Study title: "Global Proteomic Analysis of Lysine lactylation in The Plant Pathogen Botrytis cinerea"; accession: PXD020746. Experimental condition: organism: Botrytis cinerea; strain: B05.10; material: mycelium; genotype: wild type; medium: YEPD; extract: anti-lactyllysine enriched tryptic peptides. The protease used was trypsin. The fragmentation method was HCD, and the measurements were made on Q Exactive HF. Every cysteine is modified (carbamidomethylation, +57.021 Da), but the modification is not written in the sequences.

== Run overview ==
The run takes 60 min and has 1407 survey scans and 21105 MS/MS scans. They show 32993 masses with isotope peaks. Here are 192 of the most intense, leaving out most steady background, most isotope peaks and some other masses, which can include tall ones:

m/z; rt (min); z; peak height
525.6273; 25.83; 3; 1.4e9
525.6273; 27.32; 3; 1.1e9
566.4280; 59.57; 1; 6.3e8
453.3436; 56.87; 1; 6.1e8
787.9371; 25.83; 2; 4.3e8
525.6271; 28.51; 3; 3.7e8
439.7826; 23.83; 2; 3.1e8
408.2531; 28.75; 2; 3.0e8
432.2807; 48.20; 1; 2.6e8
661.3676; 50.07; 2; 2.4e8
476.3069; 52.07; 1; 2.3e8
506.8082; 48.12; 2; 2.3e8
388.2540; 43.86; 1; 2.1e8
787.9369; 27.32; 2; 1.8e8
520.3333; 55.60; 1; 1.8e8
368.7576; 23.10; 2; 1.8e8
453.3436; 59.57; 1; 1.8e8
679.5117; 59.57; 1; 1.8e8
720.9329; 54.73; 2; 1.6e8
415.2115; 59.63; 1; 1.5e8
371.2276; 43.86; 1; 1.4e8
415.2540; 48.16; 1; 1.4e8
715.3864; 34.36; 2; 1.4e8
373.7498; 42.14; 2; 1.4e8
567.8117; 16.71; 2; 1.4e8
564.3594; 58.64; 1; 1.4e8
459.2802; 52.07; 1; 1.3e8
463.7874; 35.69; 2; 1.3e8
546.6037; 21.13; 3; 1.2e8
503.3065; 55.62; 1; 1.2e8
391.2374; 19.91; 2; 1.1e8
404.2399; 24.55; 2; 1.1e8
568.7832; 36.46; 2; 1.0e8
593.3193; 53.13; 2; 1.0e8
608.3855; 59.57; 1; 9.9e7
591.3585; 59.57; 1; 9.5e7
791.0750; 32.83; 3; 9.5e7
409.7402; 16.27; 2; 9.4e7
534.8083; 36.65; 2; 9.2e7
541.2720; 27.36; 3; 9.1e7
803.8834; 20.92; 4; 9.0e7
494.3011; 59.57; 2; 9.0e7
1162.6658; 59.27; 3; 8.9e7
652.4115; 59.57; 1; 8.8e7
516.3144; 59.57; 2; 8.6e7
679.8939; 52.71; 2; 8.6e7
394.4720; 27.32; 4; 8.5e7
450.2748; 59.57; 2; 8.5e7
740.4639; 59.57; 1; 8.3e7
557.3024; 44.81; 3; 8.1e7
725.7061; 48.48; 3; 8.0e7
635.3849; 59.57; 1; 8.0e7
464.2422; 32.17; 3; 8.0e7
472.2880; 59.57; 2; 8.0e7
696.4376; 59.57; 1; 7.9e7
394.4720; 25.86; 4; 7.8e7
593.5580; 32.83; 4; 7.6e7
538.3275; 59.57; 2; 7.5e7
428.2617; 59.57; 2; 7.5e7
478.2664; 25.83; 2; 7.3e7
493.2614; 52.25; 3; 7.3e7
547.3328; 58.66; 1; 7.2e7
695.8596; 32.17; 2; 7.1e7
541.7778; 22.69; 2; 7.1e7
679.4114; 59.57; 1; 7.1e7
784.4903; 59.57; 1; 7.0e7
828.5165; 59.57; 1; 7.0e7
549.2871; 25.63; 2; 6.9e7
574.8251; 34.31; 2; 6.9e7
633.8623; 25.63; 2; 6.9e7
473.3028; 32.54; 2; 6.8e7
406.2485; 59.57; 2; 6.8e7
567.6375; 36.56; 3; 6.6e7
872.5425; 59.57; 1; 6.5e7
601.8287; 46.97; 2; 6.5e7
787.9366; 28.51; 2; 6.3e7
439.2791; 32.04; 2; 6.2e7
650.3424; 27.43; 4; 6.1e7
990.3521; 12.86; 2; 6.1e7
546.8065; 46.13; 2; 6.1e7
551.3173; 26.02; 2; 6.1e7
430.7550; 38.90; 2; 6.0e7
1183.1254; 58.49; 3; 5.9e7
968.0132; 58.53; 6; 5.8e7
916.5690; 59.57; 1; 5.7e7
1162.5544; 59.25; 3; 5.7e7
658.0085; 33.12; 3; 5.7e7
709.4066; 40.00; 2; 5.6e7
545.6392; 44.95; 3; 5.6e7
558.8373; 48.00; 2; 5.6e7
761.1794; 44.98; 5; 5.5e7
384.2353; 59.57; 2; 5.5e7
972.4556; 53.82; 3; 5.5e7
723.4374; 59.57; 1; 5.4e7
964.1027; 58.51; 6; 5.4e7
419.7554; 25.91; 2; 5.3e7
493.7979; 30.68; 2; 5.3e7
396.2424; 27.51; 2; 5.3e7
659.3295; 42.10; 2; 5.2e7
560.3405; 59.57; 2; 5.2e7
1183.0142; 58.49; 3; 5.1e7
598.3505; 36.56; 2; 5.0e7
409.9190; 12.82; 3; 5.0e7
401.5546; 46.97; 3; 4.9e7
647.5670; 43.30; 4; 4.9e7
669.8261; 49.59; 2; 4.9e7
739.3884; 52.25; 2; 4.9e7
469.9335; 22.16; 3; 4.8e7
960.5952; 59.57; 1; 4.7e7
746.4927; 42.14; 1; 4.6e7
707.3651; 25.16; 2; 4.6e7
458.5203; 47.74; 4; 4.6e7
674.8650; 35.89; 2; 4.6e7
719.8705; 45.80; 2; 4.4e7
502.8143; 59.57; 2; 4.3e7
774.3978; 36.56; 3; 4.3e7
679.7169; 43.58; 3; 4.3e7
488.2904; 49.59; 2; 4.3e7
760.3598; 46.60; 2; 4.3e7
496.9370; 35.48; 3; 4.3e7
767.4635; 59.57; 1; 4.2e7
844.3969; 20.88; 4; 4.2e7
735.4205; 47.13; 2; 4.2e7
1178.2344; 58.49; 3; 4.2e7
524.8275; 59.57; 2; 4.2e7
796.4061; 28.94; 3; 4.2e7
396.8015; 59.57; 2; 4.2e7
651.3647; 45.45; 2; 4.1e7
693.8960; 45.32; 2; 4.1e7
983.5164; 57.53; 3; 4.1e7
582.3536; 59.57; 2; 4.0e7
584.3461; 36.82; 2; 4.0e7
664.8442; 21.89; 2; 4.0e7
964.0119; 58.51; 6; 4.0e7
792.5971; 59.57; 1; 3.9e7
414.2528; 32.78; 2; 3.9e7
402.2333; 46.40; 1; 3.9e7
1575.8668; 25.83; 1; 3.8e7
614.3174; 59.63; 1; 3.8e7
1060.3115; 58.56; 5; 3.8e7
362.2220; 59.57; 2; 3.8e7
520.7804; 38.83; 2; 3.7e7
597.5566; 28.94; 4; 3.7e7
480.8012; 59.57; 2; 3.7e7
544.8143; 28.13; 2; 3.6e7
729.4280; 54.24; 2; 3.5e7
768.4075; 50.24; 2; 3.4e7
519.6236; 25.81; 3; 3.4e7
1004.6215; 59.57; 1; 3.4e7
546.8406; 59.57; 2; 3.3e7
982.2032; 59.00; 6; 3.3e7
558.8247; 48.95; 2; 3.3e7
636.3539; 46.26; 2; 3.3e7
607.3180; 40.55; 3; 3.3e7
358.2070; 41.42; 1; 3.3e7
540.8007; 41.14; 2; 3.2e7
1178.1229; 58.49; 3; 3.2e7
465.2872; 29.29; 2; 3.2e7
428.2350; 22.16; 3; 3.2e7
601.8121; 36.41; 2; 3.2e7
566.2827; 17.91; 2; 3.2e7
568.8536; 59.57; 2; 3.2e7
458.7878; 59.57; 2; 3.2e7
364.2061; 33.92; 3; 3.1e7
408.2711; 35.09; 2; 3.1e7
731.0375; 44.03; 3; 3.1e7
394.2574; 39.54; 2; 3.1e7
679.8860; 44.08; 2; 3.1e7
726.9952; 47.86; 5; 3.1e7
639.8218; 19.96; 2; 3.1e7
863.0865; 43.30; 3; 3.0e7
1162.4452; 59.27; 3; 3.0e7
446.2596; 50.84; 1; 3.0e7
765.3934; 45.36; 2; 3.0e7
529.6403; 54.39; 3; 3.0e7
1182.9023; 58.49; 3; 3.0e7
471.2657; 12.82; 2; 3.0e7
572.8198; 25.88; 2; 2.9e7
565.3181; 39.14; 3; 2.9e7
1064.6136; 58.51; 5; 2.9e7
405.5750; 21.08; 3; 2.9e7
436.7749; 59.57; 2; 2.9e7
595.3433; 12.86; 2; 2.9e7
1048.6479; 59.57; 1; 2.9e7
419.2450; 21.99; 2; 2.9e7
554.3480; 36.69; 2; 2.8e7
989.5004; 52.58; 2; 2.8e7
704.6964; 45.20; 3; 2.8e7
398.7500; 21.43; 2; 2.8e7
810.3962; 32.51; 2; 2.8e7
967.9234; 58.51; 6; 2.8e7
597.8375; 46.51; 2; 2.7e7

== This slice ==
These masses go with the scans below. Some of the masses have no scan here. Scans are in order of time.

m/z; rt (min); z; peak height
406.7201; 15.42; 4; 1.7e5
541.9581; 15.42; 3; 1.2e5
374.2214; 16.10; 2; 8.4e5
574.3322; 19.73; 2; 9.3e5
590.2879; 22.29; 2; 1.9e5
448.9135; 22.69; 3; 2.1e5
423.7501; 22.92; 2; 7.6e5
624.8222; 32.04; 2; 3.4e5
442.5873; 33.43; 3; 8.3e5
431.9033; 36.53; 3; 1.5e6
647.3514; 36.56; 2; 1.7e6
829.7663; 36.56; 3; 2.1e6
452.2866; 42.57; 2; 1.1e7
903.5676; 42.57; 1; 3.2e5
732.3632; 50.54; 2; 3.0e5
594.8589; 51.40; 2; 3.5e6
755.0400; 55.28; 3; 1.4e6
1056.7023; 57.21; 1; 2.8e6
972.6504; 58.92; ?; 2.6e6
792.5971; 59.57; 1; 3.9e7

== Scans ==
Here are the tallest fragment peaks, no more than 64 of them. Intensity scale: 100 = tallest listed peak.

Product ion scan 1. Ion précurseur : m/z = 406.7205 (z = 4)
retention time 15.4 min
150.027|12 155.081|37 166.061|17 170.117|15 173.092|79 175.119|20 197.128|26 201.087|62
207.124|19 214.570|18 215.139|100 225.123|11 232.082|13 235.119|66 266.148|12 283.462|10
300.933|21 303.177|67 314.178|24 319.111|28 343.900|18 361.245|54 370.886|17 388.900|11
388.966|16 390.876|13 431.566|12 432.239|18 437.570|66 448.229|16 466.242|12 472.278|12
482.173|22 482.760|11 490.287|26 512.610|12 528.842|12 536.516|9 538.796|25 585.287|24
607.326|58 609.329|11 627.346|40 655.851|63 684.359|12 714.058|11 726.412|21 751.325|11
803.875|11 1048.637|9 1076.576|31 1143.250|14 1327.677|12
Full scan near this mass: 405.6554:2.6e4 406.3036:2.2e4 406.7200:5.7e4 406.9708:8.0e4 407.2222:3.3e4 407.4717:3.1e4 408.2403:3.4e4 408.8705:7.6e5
Interpretation: AEIPHNVHVHEK[hydroxyisobutyryl]K - 85%
Peak annotations:
173.092 a2+
235.119 internal-PH
437.570 y10+++
655.851 y10++
201.087 b2+
607.326 y9++
361.245 y2+
627.346 y4+
1076.576 y8+
490.287 y3+
538.796 y8++
314.178 y4++
585.287 internal-PHNVH
726.412 y5+
207.124 internal-PH-CO
432.239 y6++
448.229 internal-PHNV
472.278 y3-H2O+
684.359 internal-PHNVHV
609.329 y4-H2O+

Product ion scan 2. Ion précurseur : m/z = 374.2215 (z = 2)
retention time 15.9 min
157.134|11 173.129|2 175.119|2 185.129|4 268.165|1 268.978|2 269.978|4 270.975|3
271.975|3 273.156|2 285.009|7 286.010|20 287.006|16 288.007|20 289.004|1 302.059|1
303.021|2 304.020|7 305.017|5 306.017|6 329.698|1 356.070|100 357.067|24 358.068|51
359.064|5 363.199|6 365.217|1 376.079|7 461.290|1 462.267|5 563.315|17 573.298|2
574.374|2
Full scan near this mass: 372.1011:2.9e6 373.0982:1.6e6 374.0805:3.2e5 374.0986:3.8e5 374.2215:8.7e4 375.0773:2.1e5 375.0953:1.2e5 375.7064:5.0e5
Interpretation: ALTVTSR - 70%
Peak annotations:
563.315 y5+
157.134 a2+
363.199 y3+
462.267 y4+
185.129 b2+
175.119 y1+
273.156 y5-H2O++
365.217 parent-H2O++
268.165 b3-H2O+
329.698 y6-H2O++

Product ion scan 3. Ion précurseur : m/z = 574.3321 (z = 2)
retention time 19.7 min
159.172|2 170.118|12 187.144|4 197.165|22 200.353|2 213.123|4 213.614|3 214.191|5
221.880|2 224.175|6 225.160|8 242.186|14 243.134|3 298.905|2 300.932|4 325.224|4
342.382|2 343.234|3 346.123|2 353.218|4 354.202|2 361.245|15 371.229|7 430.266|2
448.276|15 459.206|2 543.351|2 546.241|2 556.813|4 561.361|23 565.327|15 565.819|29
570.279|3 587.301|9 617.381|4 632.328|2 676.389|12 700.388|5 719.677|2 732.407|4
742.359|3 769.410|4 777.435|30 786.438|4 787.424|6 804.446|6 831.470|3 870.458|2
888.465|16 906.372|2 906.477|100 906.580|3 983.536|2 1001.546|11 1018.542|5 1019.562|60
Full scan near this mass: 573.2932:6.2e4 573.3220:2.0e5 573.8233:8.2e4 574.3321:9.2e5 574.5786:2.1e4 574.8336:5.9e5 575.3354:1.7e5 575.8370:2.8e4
Interpretation: KIETDLSK[hydroxyisobutyryl]K - 90%
Peak annotations:
906.477 y7+
1019.562 y8+
777.435 y6+
565.819 parent-NH3++
561.361 y4+
888.465 y7-H2O+
361.245 y2+
565.327 parent-H2O++
448.276 y3+
242.186 b2+
676.389 y5+
1001.546 b8+
587.301 b5+
225.160 b2-NH3+
371.229 b3+
787.424 b7+
224.175 b2-H2O+
700.388 b6+
214.191 a2+
353.218 b3-H2O+
769.410 b7-H2O+
343.234 a3+
570.279 b5-NH3+
243.134 internal-IE
354.202 b3-NH3+
983.536 b8-H2O+
459.206 internal-IETD
543.351 y4-H2O+
346.123 internal-ETD
430.266 y3-H2O+

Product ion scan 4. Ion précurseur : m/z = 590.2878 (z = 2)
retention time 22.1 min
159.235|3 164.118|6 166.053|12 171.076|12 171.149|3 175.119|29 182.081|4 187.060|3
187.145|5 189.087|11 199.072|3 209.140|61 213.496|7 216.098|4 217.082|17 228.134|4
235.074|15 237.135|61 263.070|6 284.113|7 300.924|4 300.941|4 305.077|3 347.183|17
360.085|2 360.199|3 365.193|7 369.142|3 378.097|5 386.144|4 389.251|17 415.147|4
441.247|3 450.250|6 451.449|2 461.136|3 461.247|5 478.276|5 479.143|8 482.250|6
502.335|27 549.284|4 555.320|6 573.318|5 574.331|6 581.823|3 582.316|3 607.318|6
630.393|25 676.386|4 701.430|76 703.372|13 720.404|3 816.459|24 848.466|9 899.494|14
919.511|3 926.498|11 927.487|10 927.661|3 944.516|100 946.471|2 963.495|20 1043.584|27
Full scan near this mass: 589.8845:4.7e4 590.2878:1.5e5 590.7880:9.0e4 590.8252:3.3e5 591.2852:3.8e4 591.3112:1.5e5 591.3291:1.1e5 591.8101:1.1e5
Interpretation: TDDM[Oxidation]AQLK[hydroxyisobutyryl]R - 90%
Peak annotations:
701.430 y5+
175.119 y1+
502.335 y3+
630.393 y4+
963.495 y7+
217.082 b2+
389.251 y2+
899.494 y7-CH4SO+
189.087 a2+
848.466 y6+
479.143 b4+
450.250 y7-CH4SO++
482.250 y7++
378.097 internal-DDM[Oxidation]
415.147 b4-CH4SO+
461.136 b4-H2O+
199.072 b2-H2O+
946.471 y7-NH3+

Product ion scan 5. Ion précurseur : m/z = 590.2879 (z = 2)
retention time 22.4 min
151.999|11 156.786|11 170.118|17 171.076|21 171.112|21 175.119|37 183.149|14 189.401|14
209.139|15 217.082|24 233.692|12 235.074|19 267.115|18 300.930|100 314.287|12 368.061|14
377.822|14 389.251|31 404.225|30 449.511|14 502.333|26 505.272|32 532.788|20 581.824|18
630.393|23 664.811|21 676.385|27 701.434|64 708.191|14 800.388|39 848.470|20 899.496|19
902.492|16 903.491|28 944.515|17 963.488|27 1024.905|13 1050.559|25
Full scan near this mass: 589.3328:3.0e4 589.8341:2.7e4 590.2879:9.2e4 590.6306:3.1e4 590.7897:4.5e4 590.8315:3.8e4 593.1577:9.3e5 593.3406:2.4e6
Same precursor as scan 4 and at about the same time. Shared peaks include that scan's b2+, y1+, y2+, y3+, y4+, y5+, y6+ and y7+.
Interpretation: TDDM[Oxidation]AQLK[hydroxyisobutyryl]R - 90%
Peak annotations:
701.434 y5+
175.119 y1+
389.251 y2+
963.488 y7+
502.333 y3+
217.082 b2+
630.393 y4+
848.470 y6+
899.496 y7-CH4SO+

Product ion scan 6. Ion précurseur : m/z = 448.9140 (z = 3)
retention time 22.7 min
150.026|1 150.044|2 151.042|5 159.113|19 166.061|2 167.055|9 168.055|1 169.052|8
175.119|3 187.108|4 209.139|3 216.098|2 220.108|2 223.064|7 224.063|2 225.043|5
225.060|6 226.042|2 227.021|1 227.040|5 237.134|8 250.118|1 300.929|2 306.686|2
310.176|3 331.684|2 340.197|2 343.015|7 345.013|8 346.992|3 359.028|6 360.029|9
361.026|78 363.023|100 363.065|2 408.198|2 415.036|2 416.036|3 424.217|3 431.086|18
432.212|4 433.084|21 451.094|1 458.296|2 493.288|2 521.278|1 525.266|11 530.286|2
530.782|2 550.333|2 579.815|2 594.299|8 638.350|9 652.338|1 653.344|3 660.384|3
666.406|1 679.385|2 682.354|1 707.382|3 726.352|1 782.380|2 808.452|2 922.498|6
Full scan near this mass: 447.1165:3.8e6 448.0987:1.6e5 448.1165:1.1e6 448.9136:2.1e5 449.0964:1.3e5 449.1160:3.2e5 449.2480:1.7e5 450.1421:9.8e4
Interpretation: SVVHNGIITNYK - 99%
Peak annotations:
159.113 a2+
525.266 y4+
638.350 y5+
594.299 b6+
922.498 y8+
187.108 b2+
424.217 y3+
310.176 y2+
707.382 b7+
530.782 y9++ isotope
808.452 y7+
579.815 y10++
530.286 y9++
679.385 a7+
521.278 y9-H2O++

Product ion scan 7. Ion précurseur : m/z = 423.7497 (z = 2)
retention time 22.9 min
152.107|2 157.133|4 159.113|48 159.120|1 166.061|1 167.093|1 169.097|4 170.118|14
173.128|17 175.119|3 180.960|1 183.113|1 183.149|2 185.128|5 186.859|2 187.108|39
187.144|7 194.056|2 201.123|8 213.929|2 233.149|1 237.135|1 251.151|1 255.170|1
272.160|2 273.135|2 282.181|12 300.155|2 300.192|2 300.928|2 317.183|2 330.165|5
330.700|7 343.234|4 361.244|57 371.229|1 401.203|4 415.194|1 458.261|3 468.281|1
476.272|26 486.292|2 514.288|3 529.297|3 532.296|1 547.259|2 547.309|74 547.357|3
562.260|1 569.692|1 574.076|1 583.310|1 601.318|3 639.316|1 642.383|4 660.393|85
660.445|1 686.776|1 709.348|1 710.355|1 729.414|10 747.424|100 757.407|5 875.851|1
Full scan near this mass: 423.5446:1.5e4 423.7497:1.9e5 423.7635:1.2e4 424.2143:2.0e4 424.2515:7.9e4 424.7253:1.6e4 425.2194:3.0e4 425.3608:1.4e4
Interpretation: VSLADK[hydroxyisobutyryl]K - 45%; VSLADKK[hydroxyisobutyryl] - 40%
Positional isomers that this scan does not fully resolve.
Peak annotations under the best match:
747.424 y6+
660.393 y5+
547.309 y4+
361.244 y2+
159.113 a2+
187.108 b2+
476.272 y3+
173.128 internal-SL-CO
282.181 b3-H2O+
729.414 y6-H2O+
201.123 internal-SL
330.700 y5++
185.128 internal-LA
330.165 internal-DK[hydroxyisobutyryl]
401.203 internal-ADK[hydroxyisobutyryl]
157.133 internal-LA-CO
169.097 b2-H2O+
343.234 y2-H2O+
642.383 y5-H2O+
514.288 internal-LADK[hydroxyisobutyryl]
529.297 y4-H2O+
458.261 y3-H2O+
300.155 internal-LAD
272.160 internal-SLA
300.192 b3+
183.113 internal-SL-H2O
371.229 b4+

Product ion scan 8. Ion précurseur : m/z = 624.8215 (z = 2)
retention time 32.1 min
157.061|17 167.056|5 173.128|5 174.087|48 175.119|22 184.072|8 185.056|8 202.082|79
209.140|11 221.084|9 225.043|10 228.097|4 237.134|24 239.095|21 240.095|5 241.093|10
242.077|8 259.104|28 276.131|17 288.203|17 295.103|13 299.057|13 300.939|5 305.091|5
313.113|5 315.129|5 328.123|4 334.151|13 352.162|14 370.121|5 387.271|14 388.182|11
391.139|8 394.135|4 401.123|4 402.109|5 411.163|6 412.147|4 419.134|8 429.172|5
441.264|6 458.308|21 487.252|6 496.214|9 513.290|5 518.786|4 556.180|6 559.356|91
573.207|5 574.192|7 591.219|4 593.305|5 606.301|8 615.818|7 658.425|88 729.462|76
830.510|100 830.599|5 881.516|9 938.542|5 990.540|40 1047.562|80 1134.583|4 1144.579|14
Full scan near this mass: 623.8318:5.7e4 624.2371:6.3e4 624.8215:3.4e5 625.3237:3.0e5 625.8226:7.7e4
Interpretation: NSGCTAVTAVLR - 99%
Peak annotations:
830.510 y8+
559.356 y5+
658.425 y6+
1047.562 y10+
202.082 b2+
729.462 y7+
174.087 a2+
990.540 y9+
259.104 b3+
175.119 y1+
458.308 y4+
288.203 y2+
387.271 y3+
241.093 b3-H2O+
419.134 b4+
185.056 b2-NH3+
184.072 b2-H2O+
391.139 a4+
242.077 b3-NH3+
574.192 b6-NH3+
615.818 parent-H2O++
305.091 internal-SGC
402.109 b4-NH3+
573.207 b6-H2O+
1134.583 y11+
591.219 b6+
401.123 b4-H2O+

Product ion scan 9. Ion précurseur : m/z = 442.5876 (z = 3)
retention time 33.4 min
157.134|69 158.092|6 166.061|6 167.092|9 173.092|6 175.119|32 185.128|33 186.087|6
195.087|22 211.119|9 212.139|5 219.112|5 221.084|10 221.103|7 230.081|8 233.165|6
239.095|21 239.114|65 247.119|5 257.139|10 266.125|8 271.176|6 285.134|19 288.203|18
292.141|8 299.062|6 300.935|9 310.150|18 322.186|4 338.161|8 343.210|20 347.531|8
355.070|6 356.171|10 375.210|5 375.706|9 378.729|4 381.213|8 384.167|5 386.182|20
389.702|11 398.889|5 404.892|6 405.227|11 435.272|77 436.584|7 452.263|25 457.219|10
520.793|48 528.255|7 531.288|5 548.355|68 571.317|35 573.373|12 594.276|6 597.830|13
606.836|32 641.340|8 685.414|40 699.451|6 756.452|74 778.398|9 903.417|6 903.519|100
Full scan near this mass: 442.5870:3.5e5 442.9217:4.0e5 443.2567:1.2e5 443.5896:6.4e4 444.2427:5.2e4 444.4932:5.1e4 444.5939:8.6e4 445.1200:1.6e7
Interpretation: LATHFAHLFIR - 99%
Peak annotations:
903.519 y7+
435.272 y3+
756.452 y6+
157.134 a2+
548.355 y4+
239.114 internal-TH
520.793 y8++
685.414 y5+
571.317 y9++
185.128 b2+
606.836 y10++
175.119 y1+
452.263 y7++
343.210 y5++
386.182 internal-THF
285.134 internal-HF
310.150 internal-ATH
288.203 y2+
597.830 y10-H2O++
405.227 b4-H2O+
389.702 b7++
257.139 internal-HF-CO
356.171 internal-HFA
457.219 internal-ATHF
211.119 internal-TH-CO
778.398 b7+
641.340 b6+
381.213 y9+++
292.141 internal-ATH-H2O
347.531 y8+++
221.103 internal-TH-H2O
436.584 parent-H2O+++
271.176 y2-NH3+
404.892 y10+++
158.092 y1-NH3+
173.092 internal-AT
219.112 internal-FA
378.729 y6++
322.186 internal-AHL

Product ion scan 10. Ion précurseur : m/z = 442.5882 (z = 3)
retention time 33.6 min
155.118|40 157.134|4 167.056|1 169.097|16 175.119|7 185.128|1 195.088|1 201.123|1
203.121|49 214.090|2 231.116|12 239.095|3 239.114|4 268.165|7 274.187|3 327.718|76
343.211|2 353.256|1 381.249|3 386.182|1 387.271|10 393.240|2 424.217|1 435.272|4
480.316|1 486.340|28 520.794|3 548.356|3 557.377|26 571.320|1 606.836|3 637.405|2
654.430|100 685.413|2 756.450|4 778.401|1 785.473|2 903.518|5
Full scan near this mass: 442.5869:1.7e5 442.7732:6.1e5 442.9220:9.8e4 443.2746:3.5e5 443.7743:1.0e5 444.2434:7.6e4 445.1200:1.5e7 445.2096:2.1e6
Same precursor as scan 9 and at about the same time. Shared peaks include scan 9's y4+, y5+, y5++, y6+, y7+, y8++, y9++ and y10++.
Interpretation: LATHFAHLFIR - 90%
Peak annotations:
268.165 b3-H2O+
175.119 y1+
903.518 y7+
157.134 a2+
435.272 y3+
756.450 y6+
548.356 y4+
520.794 y8++
606.836 y10++
685.413 y5+
343.211 y5++
185.128 b2+
778.401 b7+
571.320 y9++

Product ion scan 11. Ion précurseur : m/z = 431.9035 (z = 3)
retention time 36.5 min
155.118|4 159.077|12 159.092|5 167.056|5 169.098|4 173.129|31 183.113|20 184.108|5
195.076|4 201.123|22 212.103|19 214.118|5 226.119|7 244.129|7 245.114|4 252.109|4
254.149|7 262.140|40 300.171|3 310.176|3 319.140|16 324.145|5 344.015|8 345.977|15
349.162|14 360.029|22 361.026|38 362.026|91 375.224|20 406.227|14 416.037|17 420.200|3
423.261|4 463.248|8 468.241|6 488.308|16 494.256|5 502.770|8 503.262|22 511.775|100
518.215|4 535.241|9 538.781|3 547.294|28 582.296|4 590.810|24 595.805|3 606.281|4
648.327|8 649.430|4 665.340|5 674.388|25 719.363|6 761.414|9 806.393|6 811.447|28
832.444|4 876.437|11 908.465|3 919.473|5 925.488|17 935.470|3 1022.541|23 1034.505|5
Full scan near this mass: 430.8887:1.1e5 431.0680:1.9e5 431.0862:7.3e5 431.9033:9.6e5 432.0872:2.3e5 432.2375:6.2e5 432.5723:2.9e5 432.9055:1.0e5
Interpretation: LSAPNHWLLDK - 99%
Peak annotations:
511.775 y8++
262.140 y2+
173.129 a2+
811.447 y6+
547.294 y9++
674.388 y5+
590.810 y10++
1022.541 y8+
201.123 b2+
503.262 y8-NH3++
183.113 b2-H2O+
375.224 y3+
212.103 internal-PN
925.488 y7+
488.308 y4+
406.227 y6++
349.162 internal-PNH
159.077 internal-SA
535.241 internal-PNHW
761.414 internal-PNHWLL
502.770 y8-H2O++
463.248 y7++
648.327 internal-PNHWL
254.149 b3-H2O+
244.129 y2-H2O+
806.393 b7+
184.108 internal-PN-CO
159.092 imm. W
919.473 b8+
324.145 internal-HW
252.109 internal-NH
582.296 y10-NH3++
169.098 internal-AP
245.114 y2-NH3+
908.465 y7-NH3+
538.781 y9-NH3++
300.171 internal-WL
420.200 internal-APNH

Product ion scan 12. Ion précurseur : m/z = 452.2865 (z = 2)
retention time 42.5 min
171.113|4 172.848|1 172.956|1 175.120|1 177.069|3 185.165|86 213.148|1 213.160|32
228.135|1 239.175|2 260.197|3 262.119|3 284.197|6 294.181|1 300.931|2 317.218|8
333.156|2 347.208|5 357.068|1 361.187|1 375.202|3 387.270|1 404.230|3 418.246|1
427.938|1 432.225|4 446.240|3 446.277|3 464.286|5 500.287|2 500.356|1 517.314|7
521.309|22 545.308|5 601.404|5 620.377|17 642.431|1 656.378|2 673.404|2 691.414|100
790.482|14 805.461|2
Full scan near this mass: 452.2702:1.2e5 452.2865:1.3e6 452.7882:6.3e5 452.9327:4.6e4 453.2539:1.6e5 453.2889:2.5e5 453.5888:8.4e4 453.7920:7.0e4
Interpretation: LVAVGFGIK - 99%
Peak annotations:
691.414 y7+
185.165 a2+
213.160 b2+
521.309 y5+
620.377 y6+
790.482 y8+
317.218 y3+
284.197 b3+
464.286 y4+
171.113 internal-VA
260.197 y2+
446.277 y4-H2O+
375.202 internal-AVGF
262.119 internal-GFG
228.135 internal-AVG
361.187 internal-VGFG

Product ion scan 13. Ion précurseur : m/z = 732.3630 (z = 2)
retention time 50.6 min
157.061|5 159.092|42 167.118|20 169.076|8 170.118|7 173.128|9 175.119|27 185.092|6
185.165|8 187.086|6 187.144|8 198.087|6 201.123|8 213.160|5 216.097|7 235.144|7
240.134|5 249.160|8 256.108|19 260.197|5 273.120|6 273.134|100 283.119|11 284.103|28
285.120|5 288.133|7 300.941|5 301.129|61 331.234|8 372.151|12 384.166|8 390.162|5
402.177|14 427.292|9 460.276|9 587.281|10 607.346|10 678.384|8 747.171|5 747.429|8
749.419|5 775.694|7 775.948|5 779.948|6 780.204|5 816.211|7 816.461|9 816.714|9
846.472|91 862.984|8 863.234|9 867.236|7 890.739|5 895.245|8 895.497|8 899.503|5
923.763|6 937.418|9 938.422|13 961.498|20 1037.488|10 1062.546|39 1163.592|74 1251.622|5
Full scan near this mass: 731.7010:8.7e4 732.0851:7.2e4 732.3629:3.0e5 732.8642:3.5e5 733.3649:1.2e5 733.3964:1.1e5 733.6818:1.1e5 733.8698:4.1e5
Interpretation: NWTTDPAAFEALK - 99%
Peak annotations:
273.134 a2+
846.472 y8+
1163.592 y11+
301.129 b2+
159.092 imm. W
1062.546 y10+
284.103 b2-NH3+
961.498 y9+
402.177 b3+
283.119 b2-H2O+
607.346 y5+
587.281 internal-PAAFEA
460.276 y4+
331.234 y3+
384.166 b3-H2O+
678.384 y6+
288.133 internal-WT
240.134 internal-PAA
260.197 y2+
749.419 y7+

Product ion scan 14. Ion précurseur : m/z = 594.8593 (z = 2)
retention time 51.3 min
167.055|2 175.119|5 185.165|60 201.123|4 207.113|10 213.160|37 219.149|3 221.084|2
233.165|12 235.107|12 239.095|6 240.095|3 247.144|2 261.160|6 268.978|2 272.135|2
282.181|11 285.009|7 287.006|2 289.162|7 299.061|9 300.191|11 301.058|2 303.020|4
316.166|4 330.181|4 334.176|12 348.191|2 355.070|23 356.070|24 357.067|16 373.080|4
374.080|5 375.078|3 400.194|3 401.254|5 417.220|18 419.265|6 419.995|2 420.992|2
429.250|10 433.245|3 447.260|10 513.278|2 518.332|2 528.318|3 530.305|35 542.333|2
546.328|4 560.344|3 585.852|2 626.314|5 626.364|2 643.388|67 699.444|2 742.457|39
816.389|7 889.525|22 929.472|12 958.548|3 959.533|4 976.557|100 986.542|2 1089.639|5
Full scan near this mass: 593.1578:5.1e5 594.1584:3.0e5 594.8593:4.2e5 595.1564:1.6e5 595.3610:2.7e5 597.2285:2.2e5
Interpretation: VLSFVLIQNR - 99%
Peak annotations:
976.557 y8+
643.388 y5+
185.165 a2+
742.457 y6+
213.160 b2+
530.305 y4+
889.525 y7+
417.220 y3+
334.176 internal-SFV
235.107 internal-SF
282.181 b3-H2O+
300.191 b3+
207.113 internal-SF-CO
429.250 b4-H2O+
447.260 b4+
289.162 y2+
419.265 a4+
175.119 y1+
1089.639 y9+
546.328 b5+
330.181 internal-LSF-H2O
316.166 internal-SFV-H2O
201.123 internal-LS
959.533 y8-NH3+
528.318 b5-H2O+
219.149 internal-FV-CO
958.548 y8-H2O+
400.194 y3-NH3+
247.144 internal-FV
348.191 internal-LSF
518.332 a5+
626.364 y5-NH3+
513.278 y4-NH3+
272.135 y2-NH3+
585.852 parent-H2O++

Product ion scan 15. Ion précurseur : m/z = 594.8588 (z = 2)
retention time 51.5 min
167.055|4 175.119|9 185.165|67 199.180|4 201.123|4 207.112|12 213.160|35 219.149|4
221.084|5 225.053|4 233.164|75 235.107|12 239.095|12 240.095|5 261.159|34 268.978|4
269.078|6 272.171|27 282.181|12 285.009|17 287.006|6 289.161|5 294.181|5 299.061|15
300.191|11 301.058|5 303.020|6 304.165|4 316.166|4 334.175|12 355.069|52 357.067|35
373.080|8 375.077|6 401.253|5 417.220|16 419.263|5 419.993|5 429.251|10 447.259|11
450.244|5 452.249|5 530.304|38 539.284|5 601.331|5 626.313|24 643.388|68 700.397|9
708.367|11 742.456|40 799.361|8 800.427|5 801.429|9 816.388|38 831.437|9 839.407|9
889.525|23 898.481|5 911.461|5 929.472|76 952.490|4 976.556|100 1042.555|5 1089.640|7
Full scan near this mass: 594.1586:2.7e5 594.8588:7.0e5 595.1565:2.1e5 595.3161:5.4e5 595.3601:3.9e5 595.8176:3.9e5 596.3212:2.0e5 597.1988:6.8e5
Same precursor as scan 14 and at about the same time. The peaks in common include scan 14's y2+, y3+, y4+, y5+, y6+, y7+, y8+ and y9+.
Interpretation: VLSFVLIQNR - 99%
Peak annotations:
976.556 y8+
643.388 y5+
185.165 a2+
742.456 y6+
530.304 y4+
213.160 b2+
889.525 y7+
417.220 y3+
207.112 internal-SF-CO
334.175 internal-SFV
235.107 internal-SF
282.181 b3-H2O+
300.191 b3+
447.259 b4+
429.251 b4-H2O+
175.119 y1+
1089.640 y9+
289.161 y2+
419.263 a4+
316.166 internal-SFV-H2O
201.123 internal-LS

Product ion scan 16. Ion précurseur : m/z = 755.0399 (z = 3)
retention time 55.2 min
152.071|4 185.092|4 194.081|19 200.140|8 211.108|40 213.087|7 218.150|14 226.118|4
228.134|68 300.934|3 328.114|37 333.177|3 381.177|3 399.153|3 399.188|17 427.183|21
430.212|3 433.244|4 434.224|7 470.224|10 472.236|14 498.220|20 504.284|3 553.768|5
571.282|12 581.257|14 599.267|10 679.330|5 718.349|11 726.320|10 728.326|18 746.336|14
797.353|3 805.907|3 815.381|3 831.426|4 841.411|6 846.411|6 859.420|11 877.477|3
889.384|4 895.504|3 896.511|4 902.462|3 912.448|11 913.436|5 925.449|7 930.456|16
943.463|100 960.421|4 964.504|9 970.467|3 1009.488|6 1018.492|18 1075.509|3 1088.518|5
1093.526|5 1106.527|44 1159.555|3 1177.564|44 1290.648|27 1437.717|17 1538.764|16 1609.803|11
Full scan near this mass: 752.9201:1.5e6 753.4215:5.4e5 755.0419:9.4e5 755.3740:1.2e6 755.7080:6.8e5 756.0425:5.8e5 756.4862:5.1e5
Interpretation: VQPDDVATFLAYPQFHTDAK - 99%
Peak annotations:
943.463 y8+
228.134 b2+
1177.564 y10+
1106.527 y9+
211.108 b2-NH3+
328.114 internal-PDD
1290.648 y11+
427.183 internal-PDDV
498.220 internal-PDDVA
1018.492 y18++
1437.717 y12+
1538.764 y13+
472.236 y8++
218.150 y2+
571.282 y5+
912.448 y16++
1609.803 y14+
718.349 y6+
599.267 internal-PDDVAT
726.320 internal-PQFHTD
200.140 a2+
434.224 y4+
925.449 y8-H2O+
213.087 internal-PD
846.411 y7+
1009.488 y18-H2O++
553.768 y9++
679.330 y18+++
1088.518 y9-H2O+
185.092 internal-PD-CO
433.244 internal-ATFL
226.118 internal-QP
1159.555 y10-H2O+
333.177 y3+

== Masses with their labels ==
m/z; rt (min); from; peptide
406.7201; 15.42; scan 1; AEIPHNVHVHEK[hydroxyisobutyryl]K
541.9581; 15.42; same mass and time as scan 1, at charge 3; AEIPHNVHVHEK[hydroxyisobutyryl]K
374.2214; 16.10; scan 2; ALTVTSR (uncertain)
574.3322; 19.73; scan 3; KIETDLSK[hydroxyisobutyryl]K
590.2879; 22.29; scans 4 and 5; TDDM[Oxidation]AQLK[hydroxyisobutyryl]R
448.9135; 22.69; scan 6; SVVHNGIITNYK
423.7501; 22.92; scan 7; VSLADK[hydroxyisobutyryl]K (site uncertain)
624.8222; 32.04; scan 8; NSGCTAVTAVLR
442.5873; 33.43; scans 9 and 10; LATHFAHLFIR
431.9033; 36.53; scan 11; LSAPNHWLLDK
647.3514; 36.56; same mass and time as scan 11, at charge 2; LSAPNHWLLDK
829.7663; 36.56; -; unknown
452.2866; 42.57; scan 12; LVAVGFGIK
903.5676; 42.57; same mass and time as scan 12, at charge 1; LVAVGFGIK
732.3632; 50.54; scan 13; NWTTDPAAFEALK
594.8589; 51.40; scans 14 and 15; VLSFVLIQNR
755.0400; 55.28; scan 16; VQPDDVATFLAYPQFHTDAK
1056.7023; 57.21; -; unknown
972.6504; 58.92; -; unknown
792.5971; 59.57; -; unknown